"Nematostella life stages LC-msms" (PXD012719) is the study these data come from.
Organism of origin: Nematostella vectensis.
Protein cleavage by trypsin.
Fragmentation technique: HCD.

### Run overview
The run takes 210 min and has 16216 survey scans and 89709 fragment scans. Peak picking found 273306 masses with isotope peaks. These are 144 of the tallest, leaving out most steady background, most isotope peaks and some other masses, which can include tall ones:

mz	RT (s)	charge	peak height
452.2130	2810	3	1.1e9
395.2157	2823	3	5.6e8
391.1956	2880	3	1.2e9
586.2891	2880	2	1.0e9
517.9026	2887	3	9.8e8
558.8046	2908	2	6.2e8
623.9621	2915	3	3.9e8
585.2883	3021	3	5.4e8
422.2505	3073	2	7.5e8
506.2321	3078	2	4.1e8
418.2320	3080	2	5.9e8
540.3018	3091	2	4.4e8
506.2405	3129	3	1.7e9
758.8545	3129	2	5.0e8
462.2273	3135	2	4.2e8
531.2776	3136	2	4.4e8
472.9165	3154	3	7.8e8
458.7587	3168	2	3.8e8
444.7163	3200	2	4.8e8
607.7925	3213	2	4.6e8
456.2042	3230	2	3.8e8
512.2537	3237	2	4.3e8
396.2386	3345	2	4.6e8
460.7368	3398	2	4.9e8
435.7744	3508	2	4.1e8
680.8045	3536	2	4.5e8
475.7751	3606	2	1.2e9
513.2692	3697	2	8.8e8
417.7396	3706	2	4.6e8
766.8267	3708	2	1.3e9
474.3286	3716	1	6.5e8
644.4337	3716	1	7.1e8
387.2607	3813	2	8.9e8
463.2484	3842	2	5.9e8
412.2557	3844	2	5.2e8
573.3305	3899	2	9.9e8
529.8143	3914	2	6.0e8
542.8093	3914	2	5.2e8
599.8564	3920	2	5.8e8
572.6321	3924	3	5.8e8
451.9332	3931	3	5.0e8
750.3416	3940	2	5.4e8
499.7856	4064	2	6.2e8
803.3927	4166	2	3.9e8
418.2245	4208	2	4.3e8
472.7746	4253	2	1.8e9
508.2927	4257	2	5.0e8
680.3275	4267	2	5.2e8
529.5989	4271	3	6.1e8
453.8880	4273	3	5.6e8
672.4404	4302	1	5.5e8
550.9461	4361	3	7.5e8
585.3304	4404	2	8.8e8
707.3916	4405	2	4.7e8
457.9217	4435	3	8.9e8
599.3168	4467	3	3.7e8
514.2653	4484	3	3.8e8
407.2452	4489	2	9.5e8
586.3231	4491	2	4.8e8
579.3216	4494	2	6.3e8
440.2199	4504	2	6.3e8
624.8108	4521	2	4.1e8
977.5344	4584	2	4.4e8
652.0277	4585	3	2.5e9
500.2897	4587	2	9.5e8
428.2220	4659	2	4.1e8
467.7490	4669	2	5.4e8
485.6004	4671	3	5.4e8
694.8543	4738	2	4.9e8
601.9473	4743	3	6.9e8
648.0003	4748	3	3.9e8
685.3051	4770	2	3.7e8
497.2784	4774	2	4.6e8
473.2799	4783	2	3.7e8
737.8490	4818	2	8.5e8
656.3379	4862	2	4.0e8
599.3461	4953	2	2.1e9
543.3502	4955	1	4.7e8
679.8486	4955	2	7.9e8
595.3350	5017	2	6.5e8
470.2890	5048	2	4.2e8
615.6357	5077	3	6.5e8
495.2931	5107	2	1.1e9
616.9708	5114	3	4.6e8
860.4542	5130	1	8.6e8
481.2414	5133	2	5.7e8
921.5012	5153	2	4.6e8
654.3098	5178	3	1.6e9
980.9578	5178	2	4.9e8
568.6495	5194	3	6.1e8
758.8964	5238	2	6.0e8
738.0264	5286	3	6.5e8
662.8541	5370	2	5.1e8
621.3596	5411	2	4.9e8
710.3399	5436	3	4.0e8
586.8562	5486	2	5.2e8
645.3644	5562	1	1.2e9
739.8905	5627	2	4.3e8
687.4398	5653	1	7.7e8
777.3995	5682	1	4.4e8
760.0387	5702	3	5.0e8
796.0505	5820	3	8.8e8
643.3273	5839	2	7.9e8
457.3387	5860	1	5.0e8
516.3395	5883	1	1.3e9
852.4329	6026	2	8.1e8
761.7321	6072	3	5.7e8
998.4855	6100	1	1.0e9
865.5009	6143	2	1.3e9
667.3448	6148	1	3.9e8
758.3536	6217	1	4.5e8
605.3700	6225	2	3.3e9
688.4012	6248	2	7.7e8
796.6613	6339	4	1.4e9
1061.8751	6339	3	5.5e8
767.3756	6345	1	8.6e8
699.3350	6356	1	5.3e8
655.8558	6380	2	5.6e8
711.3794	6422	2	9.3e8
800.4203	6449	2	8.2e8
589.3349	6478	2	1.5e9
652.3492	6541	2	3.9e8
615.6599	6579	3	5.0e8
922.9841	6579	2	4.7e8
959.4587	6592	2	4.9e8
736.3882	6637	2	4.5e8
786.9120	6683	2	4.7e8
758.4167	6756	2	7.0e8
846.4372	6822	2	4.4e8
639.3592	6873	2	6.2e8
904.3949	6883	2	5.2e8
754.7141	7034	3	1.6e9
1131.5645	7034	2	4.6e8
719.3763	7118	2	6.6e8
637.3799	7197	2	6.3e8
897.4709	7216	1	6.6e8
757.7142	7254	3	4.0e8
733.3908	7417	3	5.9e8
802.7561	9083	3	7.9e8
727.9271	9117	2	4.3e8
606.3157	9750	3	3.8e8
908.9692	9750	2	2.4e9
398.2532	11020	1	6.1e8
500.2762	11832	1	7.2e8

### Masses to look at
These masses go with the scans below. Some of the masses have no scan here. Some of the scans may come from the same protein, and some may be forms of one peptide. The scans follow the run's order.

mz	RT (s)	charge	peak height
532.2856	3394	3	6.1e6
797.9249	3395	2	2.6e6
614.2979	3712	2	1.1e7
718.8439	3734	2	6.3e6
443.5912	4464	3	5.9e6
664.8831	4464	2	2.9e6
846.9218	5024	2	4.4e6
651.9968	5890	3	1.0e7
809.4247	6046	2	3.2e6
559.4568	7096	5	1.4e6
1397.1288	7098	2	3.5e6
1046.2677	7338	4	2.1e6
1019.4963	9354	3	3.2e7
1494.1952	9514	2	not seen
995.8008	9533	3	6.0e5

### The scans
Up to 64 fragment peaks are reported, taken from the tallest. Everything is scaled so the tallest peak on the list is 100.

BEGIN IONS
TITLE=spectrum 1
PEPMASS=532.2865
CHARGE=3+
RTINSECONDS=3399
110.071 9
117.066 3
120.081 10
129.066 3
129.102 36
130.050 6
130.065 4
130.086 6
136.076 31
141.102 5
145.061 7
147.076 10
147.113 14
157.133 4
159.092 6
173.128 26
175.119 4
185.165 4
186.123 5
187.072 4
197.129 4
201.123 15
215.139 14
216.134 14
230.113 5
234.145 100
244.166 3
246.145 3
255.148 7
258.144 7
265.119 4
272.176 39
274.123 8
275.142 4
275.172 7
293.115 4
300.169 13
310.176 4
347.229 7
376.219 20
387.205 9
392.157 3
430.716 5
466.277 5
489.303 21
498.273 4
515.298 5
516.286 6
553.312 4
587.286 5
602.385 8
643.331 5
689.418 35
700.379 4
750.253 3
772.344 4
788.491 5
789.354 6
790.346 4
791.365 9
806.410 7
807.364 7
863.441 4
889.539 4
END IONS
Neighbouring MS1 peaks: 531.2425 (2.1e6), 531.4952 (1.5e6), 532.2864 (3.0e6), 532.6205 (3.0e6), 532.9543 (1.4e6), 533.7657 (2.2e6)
Assignments:
a(3): 272.176
y(1)-H2O: 129.102
y(6): 689.418
Imm-Y: 136.076
y(4): 489.303
y(3): 376.219
y(1): 147.113
b(3): 300.169
y(5): 602.385
b(7): 807.364
y(2)-NH3: 258.144
y(2): 275.172
b(7)-H2O: 789.354
y(1)-NH3: 130.086
y(7): 788.491
b(2): 186.123
y(8): 889.539
NNY internal: 392.157
Peptide call: GKNNYETVSIITQK (99%)
Source protein: Uncharacterized protein (NEMVEDRAFT_v1g241557, A7RYG4)

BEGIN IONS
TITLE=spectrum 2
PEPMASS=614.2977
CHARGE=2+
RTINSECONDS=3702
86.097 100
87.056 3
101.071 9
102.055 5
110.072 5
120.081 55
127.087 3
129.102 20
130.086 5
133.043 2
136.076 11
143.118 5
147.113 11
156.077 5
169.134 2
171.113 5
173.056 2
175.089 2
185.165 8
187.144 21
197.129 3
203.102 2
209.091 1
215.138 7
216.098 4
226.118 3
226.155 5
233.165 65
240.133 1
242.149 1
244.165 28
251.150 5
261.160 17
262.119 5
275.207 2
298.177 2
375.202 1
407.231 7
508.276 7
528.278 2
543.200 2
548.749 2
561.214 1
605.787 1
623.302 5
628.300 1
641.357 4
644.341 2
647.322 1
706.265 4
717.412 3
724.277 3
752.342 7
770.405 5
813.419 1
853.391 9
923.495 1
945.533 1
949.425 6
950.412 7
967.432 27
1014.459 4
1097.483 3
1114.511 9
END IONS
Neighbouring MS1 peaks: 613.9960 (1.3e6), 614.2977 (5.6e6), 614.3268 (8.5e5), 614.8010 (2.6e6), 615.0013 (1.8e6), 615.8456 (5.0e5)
Assignments:
Imm-L/I: 86.097
a(2): 233.165
Imm-F: 120.081
y(2): 244.165
y(8): 967.432
y(1)-H2O: 129.102
b(2): 261.160
y(1): 147.113
Imm-Y: 136.076
y(9): 1114.511
y(7): 853.391
y(4): 508.276
y(3): 407.231
y(6): 752.342
y(8)-NH3: 950.412
y(8)-H2O: 949.425
y(1)-NH3: 130.086
y(2)-H2O: 226.155
y(5): 623.302
Imm-E: 102.055
FN internal: 262.119
NT internal: 216.098
y(9)-NH3: 1097.483
Imm-N: 87.056
y(9)-H2O 2+: 548.749
prec-NH3 2+: 605.787
b(3): 375.202
Peptide call: IFNTEDTYPK (99%)
Source protein: Uncharacterized protein (NEMVEDRAFT_v1g241557, A7RYG4)

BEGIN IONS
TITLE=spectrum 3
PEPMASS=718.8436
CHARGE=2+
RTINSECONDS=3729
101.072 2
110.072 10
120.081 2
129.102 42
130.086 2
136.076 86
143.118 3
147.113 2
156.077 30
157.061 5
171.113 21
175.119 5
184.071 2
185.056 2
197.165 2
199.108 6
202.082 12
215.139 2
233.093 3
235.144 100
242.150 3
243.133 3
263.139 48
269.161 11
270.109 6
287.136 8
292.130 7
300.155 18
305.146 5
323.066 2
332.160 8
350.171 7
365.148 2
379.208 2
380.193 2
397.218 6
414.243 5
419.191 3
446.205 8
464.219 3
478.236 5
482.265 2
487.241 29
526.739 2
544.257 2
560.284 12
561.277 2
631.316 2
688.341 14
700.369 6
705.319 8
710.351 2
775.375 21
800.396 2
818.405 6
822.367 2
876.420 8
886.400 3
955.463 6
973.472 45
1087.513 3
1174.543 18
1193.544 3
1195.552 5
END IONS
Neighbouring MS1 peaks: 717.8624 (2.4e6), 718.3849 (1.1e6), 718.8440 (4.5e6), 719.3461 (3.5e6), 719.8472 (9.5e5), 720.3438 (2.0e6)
Assignments:
a(2): 235.144
Imm-Y: 136.076
b(2): 263.139
y(9): 973.472
y(1): 156.077
y(9) 2+: 487.241
y(7): 775.375
PT-CO internal: 171.113
y(11): 1174.543
y(6): 688.341
y(4): 560.284
SN internal: 202.082
y(2): 269.161
Imm-H: 110.072
y(8): 876.420
b(3)-H2O: 332.160
b(4)-H2O: 446.205
YQ internal: 292.130
b(3): 350.171
PT internal: 199.108
y(3): 397.218
y(9)-H2O: 955.463
y(9)-H2O 2+: 478.236
QL internal: 242.150
y(10): 1087.513
b(4): 464.219
y(3)-H2O: 379.208
y(5): 631.316
y(3)-NH3: 380.193
Imm-Q: 101.072
SN-H2O internal: 184.071
y(10) 2+: 544.257
Peptide call: YVSNPTSGAYQLH (99%)
Source protein: Uncharacterized protein (NEMVEDRAFT_v1g241557, A7RYG4)

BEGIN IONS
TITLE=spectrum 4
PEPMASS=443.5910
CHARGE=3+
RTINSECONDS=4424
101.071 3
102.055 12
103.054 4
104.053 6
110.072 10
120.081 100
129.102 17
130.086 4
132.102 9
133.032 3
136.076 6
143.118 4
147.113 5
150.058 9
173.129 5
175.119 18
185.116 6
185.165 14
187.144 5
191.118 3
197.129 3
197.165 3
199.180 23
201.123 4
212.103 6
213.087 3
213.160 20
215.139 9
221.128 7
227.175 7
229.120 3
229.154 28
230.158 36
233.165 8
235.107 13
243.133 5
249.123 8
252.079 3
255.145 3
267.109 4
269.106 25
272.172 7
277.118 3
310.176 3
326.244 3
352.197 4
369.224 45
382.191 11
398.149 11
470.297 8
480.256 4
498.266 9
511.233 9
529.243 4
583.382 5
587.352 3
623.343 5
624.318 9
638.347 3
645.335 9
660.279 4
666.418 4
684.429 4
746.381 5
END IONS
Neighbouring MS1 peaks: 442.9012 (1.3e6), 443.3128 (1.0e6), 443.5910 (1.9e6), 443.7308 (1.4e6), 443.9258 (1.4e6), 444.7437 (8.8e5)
Assignments:
Imm-F: 120.081
y(3): 369.224
y(1): 175.119
Imm-E: 102.055
y(5): 645.335
y(4): 498.266
b(4): 470.297
y(2): 272.172
y(3) 2+: 185.116
b(5): 583.382
y(6): 746.381
y(4)-H2O: 480.256
b(6)-H2O: 666.418
y(3)-NH3: 352.197
b(6): 684.429
y(2)-NH3: 255.145
Peptide call: KIEVITFEPPR (99%)
Source protein: Uncharacterized protein (NEMVEDRAFT_v1g241557, A7RYG4)

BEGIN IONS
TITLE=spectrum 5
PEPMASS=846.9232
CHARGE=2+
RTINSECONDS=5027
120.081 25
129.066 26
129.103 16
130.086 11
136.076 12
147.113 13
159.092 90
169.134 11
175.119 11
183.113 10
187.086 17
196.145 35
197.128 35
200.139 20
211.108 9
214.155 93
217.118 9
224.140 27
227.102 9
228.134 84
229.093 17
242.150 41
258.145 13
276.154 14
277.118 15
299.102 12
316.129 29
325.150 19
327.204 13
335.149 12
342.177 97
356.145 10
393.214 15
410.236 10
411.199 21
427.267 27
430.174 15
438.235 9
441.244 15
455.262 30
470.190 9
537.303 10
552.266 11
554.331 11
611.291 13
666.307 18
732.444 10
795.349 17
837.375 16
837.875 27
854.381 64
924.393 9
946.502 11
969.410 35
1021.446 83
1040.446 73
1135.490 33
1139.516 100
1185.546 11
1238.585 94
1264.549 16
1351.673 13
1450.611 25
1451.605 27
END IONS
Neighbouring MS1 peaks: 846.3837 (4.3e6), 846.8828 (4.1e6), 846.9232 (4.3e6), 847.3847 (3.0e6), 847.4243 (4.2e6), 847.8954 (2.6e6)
Assignments:
y(10): 1139.516
b(3): 342.177
y(11): 1238.585
b(2): 228.134
y(9): 1040.446
y(7): 854.381
y(8): 969.410
b(4): 455.262
a(4): 427.267
a(2): 200.139
b(3)-NH3: 325.150
NN internal: 229.093
NNIV internal: 441.244
y(4): 611.291
y(12): 1351.673
NIV internal: 327.204
y(2): 335.149
Imm-Y: 136.076
b(5): 554.331
y(1): 175.119
b(5)-NH3: 537.303
b(2)-NH3: 211.108
b(4)-NH3: 438.235
Peptide call: LNNIVVADGGEYIC[Carbamidomethyl]R (99%)
Source protein: Uncharacterized protein (NEMVEDRAFT_v1g241557, A7RYG4)

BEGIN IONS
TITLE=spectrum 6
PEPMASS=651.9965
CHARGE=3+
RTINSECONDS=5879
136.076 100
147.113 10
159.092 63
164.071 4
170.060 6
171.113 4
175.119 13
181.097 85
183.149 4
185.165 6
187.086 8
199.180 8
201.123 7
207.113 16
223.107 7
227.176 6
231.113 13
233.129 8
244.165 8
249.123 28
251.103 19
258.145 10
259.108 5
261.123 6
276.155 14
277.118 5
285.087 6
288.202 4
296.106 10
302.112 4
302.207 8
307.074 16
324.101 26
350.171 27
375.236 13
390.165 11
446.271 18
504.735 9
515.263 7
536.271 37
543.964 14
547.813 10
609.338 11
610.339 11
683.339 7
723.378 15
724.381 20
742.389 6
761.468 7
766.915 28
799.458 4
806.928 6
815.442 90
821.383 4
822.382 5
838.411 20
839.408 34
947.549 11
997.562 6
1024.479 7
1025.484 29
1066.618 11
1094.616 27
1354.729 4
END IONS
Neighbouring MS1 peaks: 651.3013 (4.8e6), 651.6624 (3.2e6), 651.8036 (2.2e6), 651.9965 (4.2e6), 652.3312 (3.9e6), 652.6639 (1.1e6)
Assignments:
Imm-Y: 136.076
y(13) 2+: 815.442
Imm-W: 159.092
y(4): 536.271
b(13) 2+: 839.408
y(12) 2+: 766.915
b(2): 324.101
y(13) 3+: 543.964
y(2): 276.155
PYE internal: 390.165
y(2)-H2O: 258.145
y(1): 147.113
a(2): 296.106
PY-CO internal: 233.129
II-CO internal: 199.180
y(5): 683.339
PY internal: 261.123
y(13)-NH3 2+: 806.928
II internal: 227.176
Peptide call: YC[Carbamidomethyl]PPSRPIIWFPYEK selected as M+1 (90%)
Source protein: Uncharacterized protein (NEMVEDRAFT_v1g241557, A7RYG4)

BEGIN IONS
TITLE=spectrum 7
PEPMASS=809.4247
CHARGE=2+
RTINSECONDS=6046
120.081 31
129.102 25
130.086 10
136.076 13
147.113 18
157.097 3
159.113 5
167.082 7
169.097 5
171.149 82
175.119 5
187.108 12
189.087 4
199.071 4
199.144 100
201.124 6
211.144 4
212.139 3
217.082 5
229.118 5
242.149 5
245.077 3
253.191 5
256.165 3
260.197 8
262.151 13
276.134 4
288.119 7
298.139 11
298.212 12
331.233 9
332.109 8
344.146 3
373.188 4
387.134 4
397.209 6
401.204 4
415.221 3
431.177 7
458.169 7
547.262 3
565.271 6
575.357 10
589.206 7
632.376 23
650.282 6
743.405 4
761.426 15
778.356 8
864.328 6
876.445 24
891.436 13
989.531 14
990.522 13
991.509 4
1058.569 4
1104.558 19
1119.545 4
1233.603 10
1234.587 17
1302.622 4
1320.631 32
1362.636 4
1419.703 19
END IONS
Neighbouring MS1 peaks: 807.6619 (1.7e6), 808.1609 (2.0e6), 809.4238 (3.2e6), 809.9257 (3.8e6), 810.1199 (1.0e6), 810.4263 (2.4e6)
Assignments:
b(2): 199.144
a(2): 171.149
y(12): 1320.631
Imm-F: 120.081
y(1)-H2O: 129.102
y(8): 876.445
y(6): 632.376
y(13): 1419.703
y(10): 1104.558
y(1): 147.113
y(7): 761.426
y(9): 989.531
VS internal: 187.108
b(3): 298.212
y(1)-NH3: 130.086
y(11): 1233.603
y(5): 575.357
y(3): 331.233
SED internal: 332.109
y(2): 260.197
VSED internal: 431.177
DL-CO internal: 201.124
SE internal: 217.082
VS-H2O internal: 169.097
DL internal: 229.118
VS-CO internal: 159.113
SE-H2O internal: 199.071
SE-CO internal: 189.087
GPFA internal: 373.188
y(12)-H2O: 1302.622
y(7)-H2O: 743.405
ED internal: 245.077
VVSE internal: 415.221
DLD internal: 344.146
Peptide call: VVVSEDLDEGPFAIK (99%)
Source protein: Uncharacterized protein (NEMVEDRAFT_v1g241557, A7RYG4)

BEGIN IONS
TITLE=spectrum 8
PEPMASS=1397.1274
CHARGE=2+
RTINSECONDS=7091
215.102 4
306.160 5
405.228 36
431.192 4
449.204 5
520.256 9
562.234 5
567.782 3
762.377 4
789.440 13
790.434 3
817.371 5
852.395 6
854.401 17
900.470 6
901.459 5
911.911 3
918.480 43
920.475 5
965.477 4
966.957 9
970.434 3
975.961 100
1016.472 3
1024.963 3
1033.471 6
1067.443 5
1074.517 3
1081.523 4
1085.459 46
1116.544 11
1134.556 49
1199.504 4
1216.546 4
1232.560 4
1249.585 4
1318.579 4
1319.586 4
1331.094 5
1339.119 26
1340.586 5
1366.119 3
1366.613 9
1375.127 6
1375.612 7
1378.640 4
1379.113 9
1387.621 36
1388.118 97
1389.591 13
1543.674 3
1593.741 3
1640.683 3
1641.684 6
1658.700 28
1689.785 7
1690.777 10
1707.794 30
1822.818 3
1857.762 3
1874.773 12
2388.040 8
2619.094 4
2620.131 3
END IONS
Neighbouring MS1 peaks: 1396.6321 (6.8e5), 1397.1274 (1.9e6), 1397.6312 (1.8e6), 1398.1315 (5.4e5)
Assignments:
y(17) 2+: 975.961
prec-NH3 2+: 1388.118
y(9): 1134.556
b(9): 1085.459
y(7): 918.480
y(3): 405.228
prec-H2O 2+: 1387.621
y(15): 1707.794
b(15): 1658.700
y(23) 2+: 1339.119
y(15) 2+: 854.401
y(6): 789.440
b(17): 1874.773
y(9)-H2O: 1116.544
y(15)-NH3: 1690.777
y(4): 520.256
y(17)-H2O 2+: 966.957
b(21): 2388.040
y(15)-H2O: 1689.785
y(7)-H2O: 900.470
y(18) 2+: 1033.471
b(15)-NH3: 1641.684
y(7)-NH3: 901.459
b(5)-H2O: 562.234
b(4): 449.204
y(2): 306.160
b(9)-H2O: 1067.443
b(4)-H2O: 431.192
b(10): 1199.504
y(10)-NH3: 1232.560
b(2): 215.102
y(10): 1249.585
y(18)-NH3 2+: 1024.963
y(16) 2+: 911.911
y(16): 1822.818
b(8): 970.434
y(14): 1593.741
b(17)-NH3: 1857.762
b(15)-H2O: 1640.683
b(14): 1543.674
Peptide call: DVFSMFDKDNSGSIDTDELRDVMR selected as M+1 (99%)
Source protein: EF-hand domain-containing protein (NEMVEDRAFT_v1g247005, A7SRU9)

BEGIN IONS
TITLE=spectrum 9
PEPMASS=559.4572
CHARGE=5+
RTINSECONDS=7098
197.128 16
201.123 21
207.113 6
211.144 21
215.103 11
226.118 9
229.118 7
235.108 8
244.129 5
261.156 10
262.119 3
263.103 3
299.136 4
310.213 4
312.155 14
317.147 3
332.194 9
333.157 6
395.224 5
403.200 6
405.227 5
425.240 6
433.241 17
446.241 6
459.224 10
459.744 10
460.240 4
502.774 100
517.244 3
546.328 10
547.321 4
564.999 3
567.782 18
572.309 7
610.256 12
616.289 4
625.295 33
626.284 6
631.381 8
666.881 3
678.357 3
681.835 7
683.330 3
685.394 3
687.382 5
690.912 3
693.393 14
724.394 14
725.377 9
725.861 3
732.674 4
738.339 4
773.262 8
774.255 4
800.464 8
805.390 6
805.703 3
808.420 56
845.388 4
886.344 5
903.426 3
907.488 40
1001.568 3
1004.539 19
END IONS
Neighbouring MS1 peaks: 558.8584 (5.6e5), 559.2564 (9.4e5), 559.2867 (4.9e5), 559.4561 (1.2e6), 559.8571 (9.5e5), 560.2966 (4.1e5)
Assignments:
y(10) 2+: 625.295
y(9) 2+: 567.782
b(2): 215.103
y(7) 2+: 459.744
y(11) 2+: 681.835
y(3): 405.227
y(6) 2+: 395.224
y(10)-H2O 2+: 616.289
y(19) 3+: 738.339
y(15)-H2O 2+: 845.388
Peptide call: DVFSMFDKDNSGSIDTDELRDVMR selected as M+1 (90%)
Source protein: EF-hand domain-containing protein (NEMVEDRAFT_v1g247005, A7SRU9)

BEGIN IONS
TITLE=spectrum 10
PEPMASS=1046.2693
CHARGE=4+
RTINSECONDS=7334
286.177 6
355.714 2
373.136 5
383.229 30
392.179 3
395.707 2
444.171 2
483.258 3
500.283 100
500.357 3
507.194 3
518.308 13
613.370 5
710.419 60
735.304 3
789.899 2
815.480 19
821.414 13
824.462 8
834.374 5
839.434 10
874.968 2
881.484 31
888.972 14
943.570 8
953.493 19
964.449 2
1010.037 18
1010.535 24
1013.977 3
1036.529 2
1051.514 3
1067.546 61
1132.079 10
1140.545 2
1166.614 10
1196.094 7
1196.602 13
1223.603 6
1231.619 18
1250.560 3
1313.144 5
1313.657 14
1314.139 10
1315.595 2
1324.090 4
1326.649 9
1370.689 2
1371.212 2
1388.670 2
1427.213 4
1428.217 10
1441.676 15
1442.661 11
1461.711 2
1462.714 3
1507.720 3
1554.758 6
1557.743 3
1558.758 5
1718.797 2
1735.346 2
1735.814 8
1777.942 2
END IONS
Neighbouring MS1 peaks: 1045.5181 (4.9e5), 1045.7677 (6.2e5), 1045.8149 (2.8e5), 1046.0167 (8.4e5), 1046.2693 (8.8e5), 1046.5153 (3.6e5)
Assignments:
y(4): 500.283
y(10): 1067.546
y(6): 710.419
y(8): 881.484
y(9): 1010.535
b(16) 2+: 953.493
b(7): 815.480
b(17) 2+: 1010.037
b(21) 2+: 1231.619
y(13): 1441.676
b(15) 2+: 888.972
b(22) 2+ iso1: 1313.657
b(20) 2+ iso1: 1196.602
b(21) 3+: 821.414
b(14) 2+: 839.434
y(11): 1166.614
b(19) 2+: 1132.079
y(12): 1326.649
y(7): 824.462
b(8): 943.570
b(20) 2+: 1196.094
y(14): 1554.758
DEQ internal: 373.136
y(5): 613.370
b(22) 2+: 1313.144
b(24) 2+: 1427.213
YLD internal: 392.179
PMYD internal: 507.194
PMYDEV internal: 735.304
y(4)-NH3: 483.258
b(13) 2+: 789.899
y(6) 2+: 355.714
DEQA internal: 444.171
Peptide call: VFVRP[Oxidation]SIKPMYDEVVEIDEQAYLDC[Carbamidomethyl]VGEGNPLPEVR selected as M+3 (95%)
Source protein: Uncharacterized protein (NEMVEDRAFT_v1g241557, A7RYG4)

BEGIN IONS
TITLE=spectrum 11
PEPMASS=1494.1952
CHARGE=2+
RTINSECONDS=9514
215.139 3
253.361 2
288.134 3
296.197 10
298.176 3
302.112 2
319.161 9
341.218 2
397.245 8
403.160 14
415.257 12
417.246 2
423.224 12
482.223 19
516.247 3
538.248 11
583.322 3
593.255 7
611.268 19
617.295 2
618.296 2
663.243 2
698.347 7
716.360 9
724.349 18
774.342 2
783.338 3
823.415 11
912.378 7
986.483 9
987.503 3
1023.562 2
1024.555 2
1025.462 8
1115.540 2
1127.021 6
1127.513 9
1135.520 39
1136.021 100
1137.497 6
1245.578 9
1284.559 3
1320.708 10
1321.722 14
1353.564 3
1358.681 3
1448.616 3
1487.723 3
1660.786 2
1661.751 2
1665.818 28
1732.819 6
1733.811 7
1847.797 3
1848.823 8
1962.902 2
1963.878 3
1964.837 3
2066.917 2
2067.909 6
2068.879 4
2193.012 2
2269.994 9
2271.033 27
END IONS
Assignments:
y(20) 2+ iso1: 1136.021
y(20) 2+: 1135.520
y(4): 482.223
y(5): 611.268
y(6): 724.349
TWD internal: 403.160
DPPI internal: 423.224
b(4): 415.257
PPIDD internal: 538.248
y(7): 823.415
b(3)-H2O: 296.197
y(10): 1245.578
y(3): 319.161
y(8): 986.483
b(6): 716.360
y(20): 2269.994
y(20)-NH3 2+ iso1: 1127.513
b(4)-H2O: 397.245
b(6)-H2O: 698.347
y(15) iso1: 1733.811
y(5)-H2O: 593.255
y(15): 1732.819
y(20)-NH3 2+: 1127.021
b(5)-H2O: 583.322
LTWD internal: 516.247
y(16): 1847.797
y(11): 1358.681
y(12): 1487.723
b(9): 1023.562
Peptide call: VTLTWDPPIDDGGMEIMQYVIEYDGK selected as M+2 (95%)
Source protein: Uncharacterized protein (NEMVEDRAFT_v1g241557, A7RYG4)

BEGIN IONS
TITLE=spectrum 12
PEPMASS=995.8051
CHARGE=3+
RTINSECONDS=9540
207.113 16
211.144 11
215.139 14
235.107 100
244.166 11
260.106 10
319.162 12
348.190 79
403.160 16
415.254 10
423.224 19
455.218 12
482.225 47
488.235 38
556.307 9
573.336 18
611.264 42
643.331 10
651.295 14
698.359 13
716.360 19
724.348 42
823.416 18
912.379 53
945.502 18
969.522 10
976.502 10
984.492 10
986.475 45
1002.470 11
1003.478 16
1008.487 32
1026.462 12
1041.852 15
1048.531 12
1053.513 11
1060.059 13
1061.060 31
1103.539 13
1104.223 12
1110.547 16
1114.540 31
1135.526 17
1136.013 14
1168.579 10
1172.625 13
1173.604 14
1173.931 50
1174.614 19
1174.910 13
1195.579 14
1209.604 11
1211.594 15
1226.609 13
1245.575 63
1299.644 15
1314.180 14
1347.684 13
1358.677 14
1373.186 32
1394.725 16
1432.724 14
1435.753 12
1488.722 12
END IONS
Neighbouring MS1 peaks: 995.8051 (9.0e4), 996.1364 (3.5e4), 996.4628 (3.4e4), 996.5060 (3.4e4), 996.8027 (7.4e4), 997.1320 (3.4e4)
Assignments:
y(10): 1245.575
y(4): 482.225
y(8): 986.475
y(6): 724.348
y(5): 611.264
y(9): 1114.540
b(6): 716.360
DPPI internal: 423.224
y(7): 823.416
y(20) 2+: 1135.526
TWD internal: 403.160
y(11): 1358.677
b(6)-H2O: 698.359
y(3): 319.162
b(4): 415.254
Peptide call: VTLTWDPPIDDGGMEIMQYVIEYDGK (90%)
Source protein: Uncharacterized protein (NEMVEDRAFT_v1g241557, A7RYG4)

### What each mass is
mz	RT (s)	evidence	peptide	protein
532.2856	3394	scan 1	GKNNYETVSIITQK	Uncharacterized protein (A7RYG4)
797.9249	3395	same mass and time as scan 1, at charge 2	GKNNYETVSIITQK	Uncharacterized protein (A7RYG4)
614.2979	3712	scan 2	IFNTEDTYPK	Uncharacterized protein (A7RYG4)
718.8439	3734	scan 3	YVSNPTSGAYQLH	Uncharacterized protein (A7RYG4)
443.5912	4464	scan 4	KIEVITFEPPR	Uncharacterized protein (A7RYG4)
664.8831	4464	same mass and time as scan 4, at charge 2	KIEVITFEPPR	Uncharacterized protein (A7RYG4)
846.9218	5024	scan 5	LNNIVVADGGEYIC[Carbamidomethyl]R	Uncharacterized protein (A7RYG4)
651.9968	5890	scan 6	YC[Carbamidomethyl]PPSRPIIWFPYEK selected as M+1	Uncharacterized protein (A7RYG4)
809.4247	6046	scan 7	VVVSEDLDEGPFAIK	Uncharacterized protein (A7RYG4)
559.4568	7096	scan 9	DVFSMFDKDNSGSIDTDELRDVMR selected as M+1	EF-hand domain-containing protein (A7SRU9)
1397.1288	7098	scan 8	DVFSMFDKDNSGSIDTDELRDVMR selected as M+1	EF-hand domain-containing protein (A7SRU9)
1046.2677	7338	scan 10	VFVRP[Oxidation]SIKPMYDEVVEIDEQAYLDC[Carbamidomethyl]VGEGNPLPEVR selected as M+3	Uncharacterized protein (A7RYG4)
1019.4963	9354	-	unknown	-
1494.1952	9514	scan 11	VTLTWDPPIDDGGMEIMQYVIEYDGK selected as M+2	Uncharacterized protein (A7RYG4)
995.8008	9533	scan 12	VTLTWDPPIDDGGMEIMQYVIEYDGK	Uncharacterized protein (A7RYG4)

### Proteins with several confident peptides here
- Scans 1, 2, 3, 4, 5, 6, 7, 10, 11 and 12: 9 peptides of Uncharacterized protein (NEMVEDRAFT_v1g241557, A7RYG4). These scans cover residues 68-95, 193-203, 323-358, 527-562, 587-615 and 642-656 of its 760 residues.